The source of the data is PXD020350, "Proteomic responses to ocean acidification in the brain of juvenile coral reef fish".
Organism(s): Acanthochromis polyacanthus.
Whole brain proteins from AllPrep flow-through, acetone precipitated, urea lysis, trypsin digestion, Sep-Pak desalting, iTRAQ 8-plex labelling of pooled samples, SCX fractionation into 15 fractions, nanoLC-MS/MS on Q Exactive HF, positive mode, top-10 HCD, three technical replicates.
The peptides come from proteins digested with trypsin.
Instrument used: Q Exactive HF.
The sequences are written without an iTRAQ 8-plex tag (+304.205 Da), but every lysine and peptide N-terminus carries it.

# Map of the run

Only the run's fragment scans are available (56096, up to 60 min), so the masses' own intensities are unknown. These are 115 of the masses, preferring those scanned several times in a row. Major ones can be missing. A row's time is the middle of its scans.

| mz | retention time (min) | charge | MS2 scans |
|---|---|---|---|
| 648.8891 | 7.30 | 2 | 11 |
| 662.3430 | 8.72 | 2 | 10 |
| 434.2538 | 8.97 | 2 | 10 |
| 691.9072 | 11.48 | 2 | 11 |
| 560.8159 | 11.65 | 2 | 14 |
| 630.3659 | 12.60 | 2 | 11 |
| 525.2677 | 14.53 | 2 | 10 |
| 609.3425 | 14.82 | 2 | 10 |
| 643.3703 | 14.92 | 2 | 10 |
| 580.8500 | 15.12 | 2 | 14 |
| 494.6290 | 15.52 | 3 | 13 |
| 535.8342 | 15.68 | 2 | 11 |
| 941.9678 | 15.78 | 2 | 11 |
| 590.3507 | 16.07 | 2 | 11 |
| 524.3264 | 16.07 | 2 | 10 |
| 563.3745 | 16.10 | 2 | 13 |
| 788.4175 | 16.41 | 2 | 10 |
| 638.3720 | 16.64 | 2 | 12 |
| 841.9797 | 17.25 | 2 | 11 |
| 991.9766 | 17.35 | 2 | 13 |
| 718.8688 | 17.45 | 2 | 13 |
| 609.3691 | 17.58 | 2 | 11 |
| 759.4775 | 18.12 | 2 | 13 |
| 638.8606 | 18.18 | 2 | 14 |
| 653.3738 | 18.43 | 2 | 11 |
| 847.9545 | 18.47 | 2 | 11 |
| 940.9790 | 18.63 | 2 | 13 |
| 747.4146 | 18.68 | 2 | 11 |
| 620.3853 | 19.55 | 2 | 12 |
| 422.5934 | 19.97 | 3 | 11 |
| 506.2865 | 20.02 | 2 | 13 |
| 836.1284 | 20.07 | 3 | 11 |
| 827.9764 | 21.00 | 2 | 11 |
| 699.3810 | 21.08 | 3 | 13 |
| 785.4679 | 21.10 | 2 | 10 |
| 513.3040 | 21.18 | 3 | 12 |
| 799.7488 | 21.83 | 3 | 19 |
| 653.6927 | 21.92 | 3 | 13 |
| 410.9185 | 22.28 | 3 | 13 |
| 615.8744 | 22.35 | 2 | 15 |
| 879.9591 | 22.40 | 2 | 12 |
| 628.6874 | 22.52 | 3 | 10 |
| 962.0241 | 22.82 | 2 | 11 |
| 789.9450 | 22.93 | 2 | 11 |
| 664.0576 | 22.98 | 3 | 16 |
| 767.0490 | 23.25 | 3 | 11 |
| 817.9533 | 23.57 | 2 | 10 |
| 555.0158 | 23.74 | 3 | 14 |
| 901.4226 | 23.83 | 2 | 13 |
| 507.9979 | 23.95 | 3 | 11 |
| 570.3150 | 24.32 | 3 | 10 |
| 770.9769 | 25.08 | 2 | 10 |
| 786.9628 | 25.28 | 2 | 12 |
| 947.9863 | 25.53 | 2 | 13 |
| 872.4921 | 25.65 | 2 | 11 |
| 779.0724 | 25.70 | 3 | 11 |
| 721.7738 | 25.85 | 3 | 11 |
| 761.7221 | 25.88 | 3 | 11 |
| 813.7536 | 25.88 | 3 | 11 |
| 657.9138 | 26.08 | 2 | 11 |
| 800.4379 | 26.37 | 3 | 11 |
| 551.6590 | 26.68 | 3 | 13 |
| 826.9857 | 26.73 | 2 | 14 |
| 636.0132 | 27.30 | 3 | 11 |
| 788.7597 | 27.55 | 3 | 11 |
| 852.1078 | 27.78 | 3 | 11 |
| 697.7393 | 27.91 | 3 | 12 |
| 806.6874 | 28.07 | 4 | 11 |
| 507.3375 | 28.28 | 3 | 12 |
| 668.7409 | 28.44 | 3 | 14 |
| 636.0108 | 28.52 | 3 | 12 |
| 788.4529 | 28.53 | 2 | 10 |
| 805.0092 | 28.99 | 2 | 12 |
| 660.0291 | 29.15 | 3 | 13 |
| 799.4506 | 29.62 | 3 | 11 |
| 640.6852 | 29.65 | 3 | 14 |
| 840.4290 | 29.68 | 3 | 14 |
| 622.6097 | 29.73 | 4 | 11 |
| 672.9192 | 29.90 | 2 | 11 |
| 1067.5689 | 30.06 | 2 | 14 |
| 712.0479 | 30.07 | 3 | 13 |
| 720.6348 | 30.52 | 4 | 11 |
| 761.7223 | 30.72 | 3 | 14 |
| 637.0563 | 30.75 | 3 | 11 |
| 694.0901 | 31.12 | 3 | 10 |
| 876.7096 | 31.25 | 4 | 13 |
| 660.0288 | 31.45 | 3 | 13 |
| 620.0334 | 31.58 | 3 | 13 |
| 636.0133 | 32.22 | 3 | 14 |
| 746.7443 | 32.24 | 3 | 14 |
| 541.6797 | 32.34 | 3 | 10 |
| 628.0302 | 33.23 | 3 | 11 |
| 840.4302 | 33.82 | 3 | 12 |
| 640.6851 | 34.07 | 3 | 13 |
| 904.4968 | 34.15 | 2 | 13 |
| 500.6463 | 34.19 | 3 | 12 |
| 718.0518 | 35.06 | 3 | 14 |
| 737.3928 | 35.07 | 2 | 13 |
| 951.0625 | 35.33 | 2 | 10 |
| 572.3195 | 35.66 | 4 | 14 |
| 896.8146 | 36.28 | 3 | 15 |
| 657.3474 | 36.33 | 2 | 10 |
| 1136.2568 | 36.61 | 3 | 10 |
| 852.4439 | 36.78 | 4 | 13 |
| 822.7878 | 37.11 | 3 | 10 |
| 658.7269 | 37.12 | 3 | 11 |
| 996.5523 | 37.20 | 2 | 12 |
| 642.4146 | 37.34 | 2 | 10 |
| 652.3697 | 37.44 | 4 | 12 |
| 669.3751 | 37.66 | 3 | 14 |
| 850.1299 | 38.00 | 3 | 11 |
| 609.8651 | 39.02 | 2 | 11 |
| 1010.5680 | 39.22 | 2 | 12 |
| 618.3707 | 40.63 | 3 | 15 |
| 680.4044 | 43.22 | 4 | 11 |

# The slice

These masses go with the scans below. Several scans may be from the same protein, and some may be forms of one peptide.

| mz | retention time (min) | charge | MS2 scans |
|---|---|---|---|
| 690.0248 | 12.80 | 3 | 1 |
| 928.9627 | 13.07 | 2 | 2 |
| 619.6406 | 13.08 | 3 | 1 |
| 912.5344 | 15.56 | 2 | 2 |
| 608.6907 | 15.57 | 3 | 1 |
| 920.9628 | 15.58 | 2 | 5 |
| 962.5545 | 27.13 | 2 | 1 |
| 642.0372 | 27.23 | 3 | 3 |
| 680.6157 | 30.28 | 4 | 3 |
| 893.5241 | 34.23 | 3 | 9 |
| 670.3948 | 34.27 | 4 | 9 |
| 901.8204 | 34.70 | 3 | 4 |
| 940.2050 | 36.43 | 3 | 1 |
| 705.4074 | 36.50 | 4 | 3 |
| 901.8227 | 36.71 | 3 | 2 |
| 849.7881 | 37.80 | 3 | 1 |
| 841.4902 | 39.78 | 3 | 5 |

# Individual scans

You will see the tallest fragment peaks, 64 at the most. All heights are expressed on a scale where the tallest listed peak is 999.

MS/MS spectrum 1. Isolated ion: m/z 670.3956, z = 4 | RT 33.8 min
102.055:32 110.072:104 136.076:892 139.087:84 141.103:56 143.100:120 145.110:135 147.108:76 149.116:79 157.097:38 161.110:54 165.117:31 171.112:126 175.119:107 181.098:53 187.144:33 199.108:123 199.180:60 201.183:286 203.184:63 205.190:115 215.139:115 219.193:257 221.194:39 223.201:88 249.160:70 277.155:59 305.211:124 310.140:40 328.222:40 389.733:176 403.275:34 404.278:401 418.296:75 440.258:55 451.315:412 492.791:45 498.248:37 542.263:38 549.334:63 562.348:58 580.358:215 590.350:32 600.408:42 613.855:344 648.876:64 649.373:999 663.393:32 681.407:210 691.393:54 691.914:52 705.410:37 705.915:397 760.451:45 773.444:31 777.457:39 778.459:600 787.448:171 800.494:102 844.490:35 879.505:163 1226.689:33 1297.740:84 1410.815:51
Putative IDs:
* REPLPSLEAIYLITPTEK	confident, 99%
What each peak is:
102.06,immonium E
136.08,immonium Y
171.11,internal-TP-CO
181.10,internal-TP-H2O
187.14,internal-IT-CO
199.11,internal-TP
215.14,internal-IT
249.16,internal-IY-CO
277.16,internal-IY
305.21,tag ion
328.22,internal-LIT
389.73,y4^2
440.26,y5^2
451.32,y1
492.79,b6^2
549.33,b7^2
562.35,y2-H2O
580.36,y2
590.35,b2
613.86,b8^2
649.37,b9^2
663.39,y3-H2O
681.41,y3
705.92,b10^2
760.45,y4-H2O
778.46,y4
787.45,b11^2
800.49,b4
879.51,y5
1226.69,b8
1297.74,b9
1410.82,b10

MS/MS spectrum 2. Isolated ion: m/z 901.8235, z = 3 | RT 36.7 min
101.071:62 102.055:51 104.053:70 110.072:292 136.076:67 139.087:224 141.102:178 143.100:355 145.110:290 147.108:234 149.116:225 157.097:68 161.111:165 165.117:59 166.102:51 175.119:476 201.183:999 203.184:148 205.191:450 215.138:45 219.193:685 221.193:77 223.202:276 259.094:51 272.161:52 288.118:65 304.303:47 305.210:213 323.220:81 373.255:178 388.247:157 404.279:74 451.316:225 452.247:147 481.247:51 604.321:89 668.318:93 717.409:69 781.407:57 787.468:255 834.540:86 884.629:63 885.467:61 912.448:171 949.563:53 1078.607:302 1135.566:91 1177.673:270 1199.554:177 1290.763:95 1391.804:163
Putative IDs:
* M[Oxidation]TDIMTEGITIVEDINKR	confident, 99%
What each peak is:
102.06,immonium E
104.05,immonium M
175.12,y1
272.16,internal-GIT
288.12,internal-TEG
305.21,tag ion
452.25,b1
604.32,b3-CH4SO
668.32,b3
717.41,b4-CH4SO
781.41,b4
834.54,y4
912.45,b5
949.56,y5
1078.61,y6
1177.67,y7
1199.55,b8
1290.76,y8
1391.80,y9

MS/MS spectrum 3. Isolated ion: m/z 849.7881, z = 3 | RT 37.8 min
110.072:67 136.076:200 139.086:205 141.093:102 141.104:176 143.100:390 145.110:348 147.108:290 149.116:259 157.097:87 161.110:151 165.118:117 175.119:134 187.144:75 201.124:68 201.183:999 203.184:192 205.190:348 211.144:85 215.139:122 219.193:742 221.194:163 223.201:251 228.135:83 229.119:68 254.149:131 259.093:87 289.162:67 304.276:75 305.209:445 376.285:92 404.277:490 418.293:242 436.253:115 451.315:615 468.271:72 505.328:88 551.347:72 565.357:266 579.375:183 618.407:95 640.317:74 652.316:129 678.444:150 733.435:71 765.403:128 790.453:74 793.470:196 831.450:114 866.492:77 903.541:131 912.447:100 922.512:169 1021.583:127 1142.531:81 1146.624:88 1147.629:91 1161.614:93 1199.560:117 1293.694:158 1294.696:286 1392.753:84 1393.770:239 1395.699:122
Against scan 2, the neutral mass is about 156.11 Da lighter. Shared peaks include scan 2's b5 and b8. Moved by the same mass: that scan's y4 to 678.44 (y3 here), y5 to 793.47 (y4 here), y6 to 922.51 (y5 here), y7 to 1021.58 (y6 here).
Putative IDs:
* MTDIM[Oxidation]TEGITIVEDINK	confident, 99%
What each peak is:
305.21,tag ion
436.25,b1
451.32,y1
565.36,y2
652.32,b3
678.44,y3
765.40,b4
793.47,y4
912.45,b5
922.51,y5
1021.58,y6
1142.53,b7
1199.56,b8
1395.70,b10-H2O

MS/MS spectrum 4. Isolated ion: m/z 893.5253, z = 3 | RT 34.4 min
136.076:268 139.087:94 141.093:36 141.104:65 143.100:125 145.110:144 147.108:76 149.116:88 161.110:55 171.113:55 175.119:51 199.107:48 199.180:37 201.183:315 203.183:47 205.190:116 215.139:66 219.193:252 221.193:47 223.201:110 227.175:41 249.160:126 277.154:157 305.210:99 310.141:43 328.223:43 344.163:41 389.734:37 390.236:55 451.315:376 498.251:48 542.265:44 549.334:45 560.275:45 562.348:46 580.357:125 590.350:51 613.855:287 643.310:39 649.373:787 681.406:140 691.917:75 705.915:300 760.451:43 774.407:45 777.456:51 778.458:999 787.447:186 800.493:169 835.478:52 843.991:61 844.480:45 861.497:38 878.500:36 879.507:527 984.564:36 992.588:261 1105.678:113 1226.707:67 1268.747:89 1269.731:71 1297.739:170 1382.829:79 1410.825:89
The same neutral mass as scan 1, at another charge. Shared peaks include that scan's b10^2, b11^2, y1, y2, y3, y4, y4^2 and y5.
Putative IDs:
* REPLPSLEAIYLITPTEK	confident, 99%
What each peak is:
136.08,immonium Y
171.11,internal-TP-CO
199.11,internal-TP
199.18,internal-LI-CO
215.14,internal-IT
227.18,internal-LI
249.16,internal-IY-CO
277.15,internal-IY
305.21,tag ion
328.22,internal-LIT
389.73,y4^2
390.24,internal-IYL
451.32,y1
549.33,b7^2
562.35,y2-H2O
580.36,y2
590.35,b2
613.86,b8^2
649.37,b9^2
681.41,y3
705.92,b10^2
760.45,y4-H2O
778.46,y4
787.45,b11^2
800.49,b4
835.48,b12-NH3^2
843.99,b12^2
861.50,y5-H2O
879.51,y5
984.56,b6
992.59,y6
1105.68,y7
1226.71,b8
1268.75,y8
1297.74,b9
1382.83,a10
1410.83,b10

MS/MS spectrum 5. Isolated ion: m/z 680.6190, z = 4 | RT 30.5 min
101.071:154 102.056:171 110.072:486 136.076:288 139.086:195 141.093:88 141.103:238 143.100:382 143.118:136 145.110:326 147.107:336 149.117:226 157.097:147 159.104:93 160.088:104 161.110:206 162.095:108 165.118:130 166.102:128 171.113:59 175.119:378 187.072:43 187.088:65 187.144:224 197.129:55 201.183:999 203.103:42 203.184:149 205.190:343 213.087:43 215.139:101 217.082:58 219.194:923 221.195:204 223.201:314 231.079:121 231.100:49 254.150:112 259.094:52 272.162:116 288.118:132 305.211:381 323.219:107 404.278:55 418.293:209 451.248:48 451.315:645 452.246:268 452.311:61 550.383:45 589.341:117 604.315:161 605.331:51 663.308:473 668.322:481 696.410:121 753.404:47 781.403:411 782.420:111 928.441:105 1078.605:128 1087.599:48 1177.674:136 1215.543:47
Compared with scan 2, the neutral mass is about 16.00 Da heavier. Shared peaks include scan 2's b1, b3, b4, y1, y6 and y7. Shifted by that mass: that scan's b5 to 928.44, b8 to 1215.54.
Putative IDs:
* M[Oxidation]TDIM[Oxidation]TEGITIVEDINKR	confident, 99%
What each peak is:
102.06,immonium E
175.12,y1
305.21,tag ion
452.25,b1
589.34,y7^2
668.32,b3
696.41,y9^2
753.40,a4
781.40,b4
928.44,b5
1078.61,y6
1177.67,y7
1215.54,b8

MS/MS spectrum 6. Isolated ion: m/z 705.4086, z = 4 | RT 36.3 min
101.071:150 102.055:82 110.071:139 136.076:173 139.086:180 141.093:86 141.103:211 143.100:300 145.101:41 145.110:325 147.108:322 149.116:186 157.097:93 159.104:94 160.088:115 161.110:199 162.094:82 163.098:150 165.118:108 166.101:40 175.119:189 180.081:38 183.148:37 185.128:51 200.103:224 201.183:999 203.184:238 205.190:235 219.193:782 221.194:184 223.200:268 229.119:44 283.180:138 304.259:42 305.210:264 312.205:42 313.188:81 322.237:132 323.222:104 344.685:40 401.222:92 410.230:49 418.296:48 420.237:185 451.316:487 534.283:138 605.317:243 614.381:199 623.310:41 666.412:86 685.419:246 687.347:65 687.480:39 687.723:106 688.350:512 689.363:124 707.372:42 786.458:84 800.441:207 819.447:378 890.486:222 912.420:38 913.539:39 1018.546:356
Putative IDs:
* DNATLAQLVQDKLDAYK	confident, 99%
What each peak is:
101.07,immonium Q
136.08,immonium Y
305.21,tag ion
313.19,internal-LAQ
420.24,b1
451.32,y1
534.28,b2
605.32,b3
614.38,y2
685.42,y3
688.35,b4-H2O
786.46,y8-NH3^2
800.44,y4
819.45,b5
890.49,b6
913.54,y5
1018.55,b7

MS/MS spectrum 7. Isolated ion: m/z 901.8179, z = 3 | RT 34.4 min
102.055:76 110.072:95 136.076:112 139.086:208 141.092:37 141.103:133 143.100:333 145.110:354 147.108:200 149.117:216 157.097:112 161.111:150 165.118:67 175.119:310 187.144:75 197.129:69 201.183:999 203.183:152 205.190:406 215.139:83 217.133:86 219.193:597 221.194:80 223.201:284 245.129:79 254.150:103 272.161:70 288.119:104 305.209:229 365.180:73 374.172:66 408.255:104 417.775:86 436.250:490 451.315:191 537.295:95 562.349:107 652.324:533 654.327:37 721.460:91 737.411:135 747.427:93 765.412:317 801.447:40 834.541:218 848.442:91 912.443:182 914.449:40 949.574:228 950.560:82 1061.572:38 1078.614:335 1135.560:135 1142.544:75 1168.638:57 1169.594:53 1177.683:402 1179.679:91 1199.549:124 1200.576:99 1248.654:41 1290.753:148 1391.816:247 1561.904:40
The same precursor as scan 2, but 2 min earlier. A modification may sit on another residue here, which would move the fragments between the two sites. The peaks in common include scan 2's b8, y1, y4, y5, y6, y7, y8 and y9.
Putative IDs:
* MTDIM[Oxidation]TEGITIVEDINKR	confident, 99%
What each peak is:
102.06,immonium E
175.12,y1
254.15,internal-GIT-H2O
272.16,internal-GIT
288.12,internal-TEG
305.21,tag ion
408.26,a1
417.78,y4^2
436.25,b1
537.30,b2
652.32,b3
721.46,y3
737.41,a4
765.41,b4
834.54,y4
848.44,b5-CH4SO
912.44,b5
949.57,y5
1061.57,y6-NH3
1078.61,y6
1135.56,b8-CH4SO
1142.54,b7
1177.68,y7
1199.55,b8
1290.75,y8
1391.82,y9
1561.90,y11

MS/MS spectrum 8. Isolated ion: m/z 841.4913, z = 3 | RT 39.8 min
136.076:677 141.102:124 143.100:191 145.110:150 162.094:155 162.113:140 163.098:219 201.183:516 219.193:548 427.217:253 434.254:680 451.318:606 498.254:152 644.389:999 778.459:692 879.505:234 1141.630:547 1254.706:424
Compared with scan 1, the neutral mass is about 156.10 Da lighter. Shared peaks include scan 1's y1, y4 and y5. Shifted by that mass: that scan's b2 to 434.25 (b1 here), b4 to 644.39 (b3 here), b9 to 1141.63 (b8 here), b10 to 1254.71 (b9 here).
Putative IDs:
* EPLPSLEAIYLITPTEK	probable, 90%
What each peak is:
136.08,immonium Y
427.22,internal-PSLE
434.25,b1
451.32,y1
498.25,internal-PSLEA
644.39,b3
778.46,y4
879.51,y5
1141.63,b8
1254.71,b9

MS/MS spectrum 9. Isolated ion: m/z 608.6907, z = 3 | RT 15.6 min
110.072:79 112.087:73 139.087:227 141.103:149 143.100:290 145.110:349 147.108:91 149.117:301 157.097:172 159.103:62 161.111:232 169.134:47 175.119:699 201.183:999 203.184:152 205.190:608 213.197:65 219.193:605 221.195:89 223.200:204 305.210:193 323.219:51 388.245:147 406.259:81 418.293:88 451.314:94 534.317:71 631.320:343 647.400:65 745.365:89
Putative IDs:
* TQLKNPVMER	confident, 99%
What each peak is:
112.09,immonium R-NH3
175.12,y1
305.21,tag ion
406.26,b1
534.32,b2
631.32,y5
647.40,b3
745.37,y6

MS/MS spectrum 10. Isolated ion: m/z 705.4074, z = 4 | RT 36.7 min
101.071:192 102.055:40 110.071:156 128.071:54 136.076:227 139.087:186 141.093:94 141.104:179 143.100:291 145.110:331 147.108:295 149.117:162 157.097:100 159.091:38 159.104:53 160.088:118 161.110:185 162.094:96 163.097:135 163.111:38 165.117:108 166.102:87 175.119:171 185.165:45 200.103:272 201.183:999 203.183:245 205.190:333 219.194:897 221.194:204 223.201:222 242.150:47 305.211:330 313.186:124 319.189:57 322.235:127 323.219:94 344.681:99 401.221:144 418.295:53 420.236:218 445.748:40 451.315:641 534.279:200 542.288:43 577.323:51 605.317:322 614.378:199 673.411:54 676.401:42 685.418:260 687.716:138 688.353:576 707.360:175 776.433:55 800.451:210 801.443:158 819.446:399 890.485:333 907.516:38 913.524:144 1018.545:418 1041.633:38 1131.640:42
Same precursor as scan 6 and at about the same time. The peaks in common include scan 6's b5, b6, b7, y1, y2, y3, y4 and y5.
Putative IDs:
* DNATLAQLVQDKLDAYK	confident, 99%
What each peak is:
101.07,immonium Q
136.08,immonium Y
305.21,tag ion
313.19,internal-LAQ
420.24,b1
451.32,y1
534.28,b2
577.32,a3
605.32,b3
614.38,y2
673.41,y6^2
685.42,y3
688.35,b4-H2O
800.45,y4
801.44,b5-H2O
819.45,b5
890.49,b6
913.52,y5
1018.55,b7

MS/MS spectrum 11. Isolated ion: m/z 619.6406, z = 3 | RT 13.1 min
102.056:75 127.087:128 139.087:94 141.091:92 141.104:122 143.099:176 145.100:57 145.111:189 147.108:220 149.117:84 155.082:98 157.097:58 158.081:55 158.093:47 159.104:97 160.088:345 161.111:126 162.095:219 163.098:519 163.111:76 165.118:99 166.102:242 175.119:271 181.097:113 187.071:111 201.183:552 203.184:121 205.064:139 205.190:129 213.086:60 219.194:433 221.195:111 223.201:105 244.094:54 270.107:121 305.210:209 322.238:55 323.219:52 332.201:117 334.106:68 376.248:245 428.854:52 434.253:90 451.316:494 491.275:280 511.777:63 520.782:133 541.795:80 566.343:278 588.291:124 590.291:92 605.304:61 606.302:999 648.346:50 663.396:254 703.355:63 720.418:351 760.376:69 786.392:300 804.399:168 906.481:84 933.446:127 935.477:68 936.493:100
Putative IDs:
* ADDPTM[Oxidation]GEGPDK	confident, 99%
What each peak is:
102.06,immonium E
244.09,internal-GEG
270.11,internal-GPD
305.21,tag ion
332.20,y3^2
334.11,internal-M[Oxidation]GE
376.25,b1
451.32,y1
491.28,b2
566.34,y2
588.29,b3-H2O
606.30,b3
663.40,y3
703.36,b4
720.42,y4
786.39,b5-H2O
804.40,b5
906.48,y6

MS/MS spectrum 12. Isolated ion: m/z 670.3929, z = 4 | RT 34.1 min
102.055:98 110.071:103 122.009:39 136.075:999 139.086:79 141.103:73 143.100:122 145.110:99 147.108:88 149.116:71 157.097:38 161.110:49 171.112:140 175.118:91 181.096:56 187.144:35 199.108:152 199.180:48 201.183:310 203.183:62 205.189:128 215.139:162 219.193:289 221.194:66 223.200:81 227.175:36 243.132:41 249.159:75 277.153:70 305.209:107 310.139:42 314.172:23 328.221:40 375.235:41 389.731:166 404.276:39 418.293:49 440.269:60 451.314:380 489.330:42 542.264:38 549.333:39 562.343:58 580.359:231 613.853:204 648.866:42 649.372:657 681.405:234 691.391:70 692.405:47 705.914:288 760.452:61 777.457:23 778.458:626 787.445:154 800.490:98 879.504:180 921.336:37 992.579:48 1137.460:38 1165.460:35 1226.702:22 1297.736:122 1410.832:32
The same precursor as scan 1 and at about the same time. The peaks in common include that scan's b10^2, b11^2, y1, y2, y3, y4, y4^2 and y5.
Putative IDs:
* REPLPSLEAIYLITPTEK	confident, 99%
What each peak is:
102.06,immonium E
136.08,immonium Y
171.11,internal-TP-CO
181.10,internal-TP-H2O
187.14,internal-IT-CO
199.11,internal-TP
199.18,internal-LI-CO
215.14,internal-IT
227.18,internal-LI
243.13,internal-LE
249.16,internal-IY-CO
277.15,internal-IY
305.21,tag ion
314.17,internal-LEA
328.22,internal-LIT
389.73,y4^2
440.27,b5-H2O^2
451.31,y1
549.33,b7^2
562.34,y2-H2O
580.36,y2
613.85,b8^2
649.37,b9^2
681.41,y3
705.91,b10^2
760.45,y4-H2O
778.46,y4
787.45,b11^2
800.49,b4
879.50,y5
1226.70,b8
1297.74,b9
1410.83,b10

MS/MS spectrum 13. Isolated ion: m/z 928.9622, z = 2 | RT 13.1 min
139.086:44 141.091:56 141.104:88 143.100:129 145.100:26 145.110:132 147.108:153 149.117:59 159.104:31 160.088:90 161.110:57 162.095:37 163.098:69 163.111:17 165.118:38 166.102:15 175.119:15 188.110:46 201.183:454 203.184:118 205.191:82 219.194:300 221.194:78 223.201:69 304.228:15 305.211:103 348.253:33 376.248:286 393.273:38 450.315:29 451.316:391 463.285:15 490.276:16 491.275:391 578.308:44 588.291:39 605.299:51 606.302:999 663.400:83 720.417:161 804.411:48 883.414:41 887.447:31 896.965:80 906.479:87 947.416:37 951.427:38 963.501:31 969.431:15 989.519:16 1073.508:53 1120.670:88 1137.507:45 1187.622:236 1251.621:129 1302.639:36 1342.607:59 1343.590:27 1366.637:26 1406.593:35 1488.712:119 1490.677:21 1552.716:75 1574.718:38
The same neutral mass as scan 11, at another charge and at about the same time. Shared peaks include scan 11's b1, b2, b3, b5, y1, y3, y4 and y6.
Putative IDs:
* ADDPTM[Oxidation]GEGPDK	confident, 99%
What each peak is:
305.21,tag ion
348.25,a1
376.25,b1
451.32,y1
463.29,a2
491.28,b2
578.31,a3
588.29,b3-H2O
606.30,b3
663.40,y3
720.42,y4
804.41,b5
896.97,prec-CH4SO^2
906.48,y6
951.43,b6
989.52,y7-CH4SO
1073.51,b8-CH4SO
1137.51,b8
1187.62,y9-CH4SO
1251.62,y9
1302.64,y10-CH4SO
1342.61,b11-CH4SO
1366.64,y10
1406.59,b11

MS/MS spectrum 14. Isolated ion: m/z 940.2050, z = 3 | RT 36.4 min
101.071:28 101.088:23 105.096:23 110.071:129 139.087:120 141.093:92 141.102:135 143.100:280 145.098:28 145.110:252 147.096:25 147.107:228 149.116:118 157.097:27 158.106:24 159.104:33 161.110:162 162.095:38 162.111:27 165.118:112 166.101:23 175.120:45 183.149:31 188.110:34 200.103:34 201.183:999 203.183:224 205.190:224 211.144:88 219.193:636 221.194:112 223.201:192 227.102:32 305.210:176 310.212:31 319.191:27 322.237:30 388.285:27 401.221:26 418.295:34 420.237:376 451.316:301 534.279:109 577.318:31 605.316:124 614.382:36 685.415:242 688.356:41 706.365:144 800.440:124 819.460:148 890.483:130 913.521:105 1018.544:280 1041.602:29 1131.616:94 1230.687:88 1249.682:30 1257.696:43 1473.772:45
The same neutral mass as scan 10, at another charge and at about the same time. Recurring here: scan 10's b5, b6, b7, y1, y2, y3, y4 and y5.
Putative IDs:
* DNATLAQLVQDKLDAYK	confident, 99%
What each peak is:
101.07,immonium Q
305.21,tag ion
420.24,b1
451.32,y1
534.28,b2
577.32,a3
605.32,b3
614.38,y2
685.42,y3
688.36,b4-H2O
706.37,b4
800.44,y4
819.46,b5
890.48,b6
913.52,y5
1018.54,b7
1131.62,b8
1230.69,b9
1473.77,b11

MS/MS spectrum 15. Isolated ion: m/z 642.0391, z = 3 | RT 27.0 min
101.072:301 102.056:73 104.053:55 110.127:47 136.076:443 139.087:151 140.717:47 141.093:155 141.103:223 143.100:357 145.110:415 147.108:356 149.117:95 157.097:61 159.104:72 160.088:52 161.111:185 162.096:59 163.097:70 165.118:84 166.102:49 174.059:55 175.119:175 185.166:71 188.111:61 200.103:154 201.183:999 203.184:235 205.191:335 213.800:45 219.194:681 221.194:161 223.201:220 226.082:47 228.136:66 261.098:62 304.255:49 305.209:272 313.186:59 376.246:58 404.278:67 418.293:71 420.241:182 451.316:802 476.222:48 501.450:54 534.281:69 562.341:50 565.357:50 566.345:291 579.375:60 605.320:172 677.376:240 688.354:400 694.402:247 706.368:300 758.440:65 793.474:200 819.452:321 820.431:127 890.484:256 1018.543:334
Against scan 14, the neutral mass is about 894.50 Da lighter. Shared peaks include scan 14's b1, b2, b3, b4, b5, b6, b7 and y1.
Putative IDs:
* DNATLAQLVQDK	confident, 99%
What each peak is:
101.07,immonium Q
313.19,internal-LAQ
420.24,b1
451.32,y1
534.28,b2
566.35,y2
605.32,b3
677.38,y3-NH3
688.35,b4-H2O
694.40,y3
706.37,b4
793.47,y4
819.45,b5
890.48,b6
1018.54,b7

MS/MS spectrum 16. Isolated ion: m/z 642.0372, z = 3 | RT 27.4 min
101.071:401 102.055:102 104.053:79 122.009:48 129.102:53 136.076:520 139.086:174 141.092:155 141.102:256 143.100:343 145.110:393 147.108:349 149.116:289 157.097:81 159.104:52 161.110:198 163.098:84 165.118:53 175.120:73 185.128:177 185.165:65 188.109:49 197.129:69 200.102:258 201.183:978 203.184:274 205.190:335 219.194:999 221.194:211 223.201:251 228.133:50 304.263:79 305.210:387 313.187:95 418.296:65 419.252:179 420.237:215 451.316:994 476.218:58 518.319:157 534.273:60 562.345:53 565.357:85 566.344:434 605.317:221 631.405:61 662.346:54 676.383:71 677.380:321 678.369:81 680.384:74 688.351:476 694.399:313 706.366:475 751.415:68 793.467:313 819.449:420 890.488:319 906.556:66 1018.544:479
Same precursor as scan 15 and at about the same time. Recurring here: scan 15's b4, b5, b6, b7, y1, y2, y3 and y4.
Putative IDs:
* DNATLAQLVQDK	confident, 99%
What each peak is:
101.07,immonium Q
305.21,tag ion
313.19,internal-LAQ
420.24,b1
451.32,y1
534.27,b2
566.34,y2
605.32,b3
676.38,y3-H2O
677.38,y3-NH3
678.37,a4
688.35,b4-H2O
694.40,y3
706.37,b4
793.47,y4
819.45,b5
890.49,b6
906.56,y5
1018.54,b7

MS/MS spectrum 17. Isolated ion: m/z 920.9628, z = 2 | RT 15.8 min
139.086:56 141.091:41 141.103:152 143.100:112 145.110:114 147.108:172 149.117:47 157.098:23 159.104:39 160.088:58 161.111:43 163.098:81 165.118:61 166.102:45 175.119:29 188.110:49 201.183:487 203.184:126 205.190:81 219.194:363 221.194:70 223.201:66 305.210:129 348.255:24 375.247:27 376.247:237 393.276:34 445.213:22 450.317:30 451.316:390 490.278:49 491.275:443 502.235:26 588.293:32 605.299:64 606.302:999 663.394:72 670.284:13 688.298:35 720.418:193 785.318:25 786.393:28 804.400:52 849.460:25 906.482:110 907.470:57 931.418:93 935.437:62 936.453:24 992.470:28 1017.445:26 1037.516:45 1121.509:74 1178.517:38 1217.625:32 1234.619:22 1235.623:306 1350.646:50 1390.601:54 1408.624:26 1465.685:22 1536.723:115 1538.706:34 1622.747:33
Relative to scan 11, the neutral mass is about 15.99 Da lighter. The peaks in common include scan 11's b1, b2, b3, b5, y1, y3, y4 and y6.
Putative IDs:
* ADDPTMGEGPDK	confident, 99%
What each peak is:
305.21,tag ion
348.26,a1
376.25,b1
451.32,y1
491.28,b2
588.29,b3-H2O
606.30,b3
663.39,y3
720.42,y4
786.39,b5-H2O
804.40,b5
849.46,y5
906.48,y6
935.44,b6
992.47,b7
1037.52,y7
1121.51,b8
1178.52,b9
1217.63,y9-H2O
1235.62,y9
1350.65,y10
1390.60,b11
1465.69,y11

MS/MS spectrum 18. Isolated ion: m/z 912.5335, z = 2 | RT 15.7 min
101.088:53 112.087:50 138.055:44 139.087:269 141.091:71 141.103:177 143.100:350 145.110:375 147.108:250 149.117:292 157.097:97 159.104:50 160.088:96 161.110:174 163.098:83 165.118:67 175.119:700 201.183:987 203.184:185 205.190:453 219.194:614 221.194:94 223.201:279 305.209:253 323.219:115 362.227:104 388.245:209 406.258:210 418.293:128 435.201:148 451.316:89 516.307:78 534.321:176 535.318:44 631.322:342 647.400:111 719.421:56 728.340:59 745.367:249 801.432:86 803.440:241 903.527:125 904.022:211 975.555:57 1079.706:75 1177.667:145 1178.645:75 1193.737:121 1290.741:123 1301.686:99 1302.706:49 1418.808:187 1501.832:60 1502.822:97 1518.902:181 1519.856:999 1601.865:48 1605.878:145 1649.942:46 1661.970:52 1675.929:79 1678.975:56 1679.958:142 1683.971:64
The same neutral mass as scan 9, in a different charge state and at about the same time. Shared peaks include scan 9's b1, b2, b3, y1, y5 and y6.
Putative IDs:
* TQLKNPVMER	confident, 99%
What each peak is:
112.09,immonium R-NH3
175.12,y1
406.26,b1
435.20,y3
516.31,b2-H2O
534.32,b2
631.32,y5
647.40,b3
728.34,y6-NH3
745.37,y6
903.53,prec-H2O^2
904.02,prec-NH3^2
1079.71,b4
1177.67,y7
1193.74,b5
1290.74,y8
1418.81,y9
1649.94,b9

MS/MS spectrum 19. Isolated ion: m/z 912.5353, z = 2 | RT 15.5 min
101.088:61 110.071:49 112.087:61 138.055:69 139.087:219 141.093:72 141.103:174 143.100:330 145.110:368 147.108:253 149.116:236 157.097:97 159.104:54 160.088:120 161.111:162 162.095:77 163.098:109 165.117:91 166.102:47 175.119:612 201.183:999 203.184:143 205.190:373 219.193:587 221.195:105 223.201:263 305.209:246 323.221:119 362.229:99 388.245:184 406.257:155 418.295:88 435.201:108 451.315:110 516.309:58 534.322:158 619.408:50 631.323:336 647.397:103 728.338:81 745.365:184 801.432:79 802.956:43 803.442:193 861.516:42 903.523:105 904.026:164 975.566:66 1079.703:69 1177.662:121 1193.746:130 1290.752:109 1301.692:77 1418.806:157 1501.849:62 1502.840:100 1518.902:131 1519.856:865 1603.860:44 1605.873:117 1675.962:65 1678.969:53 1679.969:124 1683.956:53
The same precursor as scan 18 and at about the same time. The peaks in common include scan 18's b5, y1, y3, y5, y6, y7, y8 and y9.
Putative IDs:
* TQLKNPVMER	confident, 99%
What each peak is:
112.09,immonium R-NH3
175.12,y1
406.26,b1
435.20,y3
516.31,b2-H2O
534.32,b2
619.41,a3
631.32,y5
647.40,b3
728.34,y6-NH3
745.37,y6
903.52,prec-H2O^2
904.03,prec-NH3^2
1079.70,b4
1177.66,y7
1193.75,b5
1290.75,y8
1418.81,y9

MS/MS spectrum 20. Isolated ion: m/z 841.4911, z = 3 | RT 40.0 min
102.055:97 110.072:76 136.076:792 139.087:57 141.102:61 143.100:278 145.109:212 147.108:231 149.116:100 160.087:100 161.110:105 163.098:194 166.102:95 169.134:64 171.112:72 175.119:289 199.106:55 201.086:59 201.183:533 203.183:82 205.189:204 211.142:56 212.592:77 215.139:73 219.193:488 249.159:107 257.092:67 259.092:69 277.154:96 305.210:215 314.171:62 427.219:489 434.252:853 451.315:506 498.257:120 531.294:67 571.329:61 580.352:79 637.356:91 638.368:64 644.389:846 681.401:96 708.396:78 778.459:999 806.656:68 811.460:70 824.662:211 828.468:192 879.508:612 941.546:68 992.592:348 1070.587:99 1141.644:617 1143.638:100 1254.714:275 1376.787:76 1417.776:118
Same precursor as scan 8 and at about the same time. Recurring here: that scan's b1, b3, b8, b9, y1, y4 and y5.
Putative IDs:
* EPLPSLEAIYLITPTEK	confident, 99%
What each peak is:
102.06,immonium E
136.08,immonium Y
171.11,internal-TP-CO
199.11,internal-TP
201.09,internal-EA
211.14,internal-PL
215.14,internal-IT
249.16,internal-IY-CO
277.15,internal-IY
305.21,tag ion
314.17,internal-LEA
427.22,internal-PSLE
434.25,b1
451.32,y1
531.29,b2
580.35,y2
644.39,b3
681.40,y3
778.46,y4
828.47,b5
879.51,y5
941.55,b6
992.59,y6
1070.59,b7
1141.64,b8
1254.71,b9
1417.78,b10

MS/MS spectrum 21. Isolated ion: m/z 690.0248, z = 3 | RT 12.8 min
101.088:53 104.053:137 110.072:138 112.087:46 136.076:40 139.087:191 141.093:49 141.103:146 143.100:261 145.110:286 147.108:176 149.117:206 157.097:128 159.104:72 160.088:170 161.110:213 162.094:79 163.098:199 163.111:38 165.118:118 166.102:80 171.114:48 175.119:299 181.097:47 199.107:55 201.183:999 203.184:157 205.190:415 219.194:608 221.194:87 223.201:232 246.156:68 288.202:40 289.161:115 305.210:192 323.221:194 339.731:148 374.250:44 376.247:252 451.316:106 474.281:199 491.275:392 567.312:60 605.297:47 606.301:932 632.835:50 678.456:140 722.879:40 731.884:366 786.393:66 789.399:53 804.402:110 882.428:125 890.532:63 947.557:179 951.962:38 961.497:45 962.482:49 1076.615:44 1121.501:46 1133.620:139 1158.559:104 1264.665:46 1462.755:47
Compared with scan 17, the neutral mass is about 227.14 Da heavier. Shared peaks include that scan's b1, b2, b3, b5 and b8. Shifted by that mass: that scan's y1 to 678.46 (y3 here), y3 to 890.53 (y5 here), y4 to 947.56 (y6 here), y6 to 1133.62 (y8 here), y7 to 1264.67 (y9 here).
Putative IDs:
* ADDPTMGEGPDKAR	confident, 99%
What each peak is:
104.05,immonium M
112.09,immonium R-NH3
175.12,y1
246.16,y2
305.21,tag ion
339.73,y3^2
376.25,b1
474.28,y6^2
491.28,b2
567.31,y8^2
606.30,b3
632.84,y9^2
678.46,y3
722.88,y11-H2O^2
731.88,y11^2
786.39,b5-H2O
789.40,y12^2
804.40,b5
890.53,y5
947.56,y6
1121.50,b8
1133.62,y8
1264.67,y9
1462.76,y11

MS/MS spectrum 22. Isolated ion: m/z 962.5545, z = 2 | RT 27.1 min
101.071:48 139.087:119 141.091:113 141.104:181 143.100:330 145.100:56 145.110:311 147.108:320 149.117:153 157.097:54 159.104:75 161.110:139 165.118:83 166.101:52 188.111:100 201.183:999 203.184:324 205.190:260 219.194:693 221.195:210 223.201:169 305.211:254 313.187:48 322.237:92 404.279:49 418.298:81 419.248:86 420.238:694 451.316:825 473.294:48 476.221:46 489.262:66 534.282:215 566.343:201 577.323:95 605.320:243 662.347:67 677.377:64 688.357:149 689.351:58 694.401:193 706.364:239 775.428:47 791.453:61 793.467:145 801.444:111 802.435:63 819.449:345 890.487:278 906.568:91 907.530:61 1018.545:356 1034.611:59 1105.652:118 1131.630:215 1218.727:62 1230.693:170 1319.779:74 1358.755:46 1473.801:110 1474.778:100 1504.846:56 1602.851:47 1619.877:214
Same neutral mass as scan 15, in a different charge state and at about the same time. Shared peaks include that scan's b4, b5, b6, b7, y1, y2, y3 and y4.
Putative IDs:
* DNATLAQLVQDK	confident, 99%
What each peak is:
101.07,immonium Q
305.21,tag ion
313.19,internal-LAQ
420.24,b1
451.32,y1
534.28,b2
566.34,y2
577.32,a3
605.32,b3
677.38,y3-NH3
688.36,b4-H2O
694.40,y3
706.36,b4
791.45,a5
793.47,y4
801.44,b5-H2O
819.45,b5
890.49,b6
1018.55,b7
1034.61,y6
1105.65,y7
1131.63,b8
1218.73,y8
1230.69,b9
1319.78,y9
1358.76,b10
1504.85,y11

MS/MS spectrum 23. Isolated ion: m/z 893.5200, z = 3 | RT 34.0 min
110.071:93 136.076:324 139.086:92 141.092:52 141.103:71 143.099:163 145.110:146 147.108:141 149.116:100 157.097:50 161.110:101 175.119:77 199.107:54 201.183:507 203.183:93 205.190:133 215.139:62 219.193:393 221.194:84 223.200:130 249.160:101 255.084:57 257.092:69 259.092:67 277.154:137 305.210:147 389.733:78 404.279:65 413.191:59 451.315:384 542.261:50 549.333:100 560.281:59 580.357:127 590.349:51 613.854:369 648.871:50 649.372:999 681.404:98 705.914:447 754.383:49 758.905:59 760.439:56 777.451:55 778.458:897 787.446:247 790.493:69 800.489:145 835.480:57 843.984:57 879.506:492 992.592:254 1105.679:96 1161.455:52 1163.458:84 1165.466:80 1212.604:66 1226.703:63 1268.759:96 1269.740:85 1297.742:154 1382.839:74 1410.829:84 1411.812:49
Same neutral mass as scan 12, in a different charge state and at about the same time. Recurring here: scan 12's b10^2, b11^2, y1, y2, y3, y4, y4^2 and y5.
Putative IDs:
* REPLPSLEAIYLITPTEK	confident, 99%
What each peak is:
136.08,immonium Y
199.11,internal-TP
215.14,internal-IT
249.16,internal-IY-CO
277.15,internal-IY
305.21,tag ion
389.73,y4^2
451.32,y1
549.33,b7^2
580.36,y2
590.35,b2
613.85,b8^2
649.37,b9^2
681.40,y3
705.91,b10^2
760.44,y4-H2O
778.46,y4
787.45,b11^2
800.49,b4
835.48,b12-NH3^2
843.98,b12^2
879.51,y5
992.59,y6
1105.68,y7
1226.70,b8
1269.74,a9
1297.74,b9
1410.83,b10

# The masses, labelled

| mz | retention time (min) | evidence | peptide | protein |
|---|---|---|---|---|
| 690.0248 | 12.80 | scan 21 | ADDPTMGEGPDKAR | Syntaxin-binding protein 1 (A0A3Q1FD72) |
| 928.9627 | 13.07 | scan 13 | ADDPTM[Oxidation]GEGPDK | Syntaxin-binding protein 1 (A0A3Q1FD72) |
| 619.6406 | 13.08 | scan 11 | ADDPTM[Oxidation]GEGPDK | Syntaxin-binding protein 1 (A0A3Q1FD72) |
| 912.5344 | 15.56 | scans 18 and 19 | TQLKNPVMER | Syntaxin-binding protein 1 (A0A3Q1FD72) |
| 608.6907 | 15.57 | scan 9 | TQLKNPVMER | Syntaxin-binding protein 1 (A0A3Q1FD72) |
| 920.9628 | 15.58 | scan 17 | ADDPTMGEGPDK | Syntaxin-binding protein 1 (A0A3Q1FD72) |
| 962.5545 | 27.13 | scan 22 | DNATLAQLVQDK | Syntaxin-binding protein 1 (A0A3Q1FD72) |
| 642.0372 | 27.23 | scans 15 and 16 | DNATLAQLVQDK | Syntaxin-binding protein 1 (A0A3Q1FD72) |
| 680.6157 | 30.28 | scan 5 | M[Oxidation]TDIM[Oxidation]TEGITIVEDINKR | Syntaxin-binding protein 1 (A0A3Q1FD72) |
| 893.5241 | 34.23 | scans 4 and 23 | REPLPSLEAIYLITPTEK | Syntaxin-binding protein 1 (A0A3Q1FD72) |
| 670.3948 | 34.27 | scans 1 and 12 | REPLPSLEAIYLITPTEK | Syntaxin-binding protein 1 (A0A3Q1FD72) |
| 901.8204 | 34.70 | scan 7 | MTDIM[Oxidation]TEGITIVEDINKR | Syntaxin-binding protein 1 (A0A3Q1FD72) |
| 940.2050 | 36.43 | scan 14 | DNATLAQLVQDKLDAYK | Syntaxin-binding protein 1 (A0A3Q1FD72) |
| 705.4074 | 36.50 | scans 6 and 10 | DNATLAQLVQDKLDAYK | Syntaxin-binding protein 1 (A0A3Q1FD72) |
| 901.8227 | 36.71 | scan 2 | M[Oxidation]TDIMTEGITIVEDINKR | Syntaxin-binding protein 1 (A0A3Q1FD72) |
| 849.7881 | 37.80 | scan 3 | MTDIM[Oxidation]TEGITIVEDINK | Syntaxin-binding protein 1 (A0A3Q1FD72) |
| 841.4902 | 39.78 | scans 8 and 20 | EPLPSLEAIYLITPTEK | Syntaxin-binding protein 1 (A0A3Q1FD72) |

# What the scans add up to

- Scans 1, 2, 3, 4, 5, 6, 7, 8, 9, 10, 11, 12, 13, 14, 15, 16, 17, 18, 19, 20, 21, 22 and 23: 9 peptides of Syntaxin-binding protein 1 (A0A3Q1FD72). These scans cover residues 47-82, 162-171 and 197-227 of its 603 residues.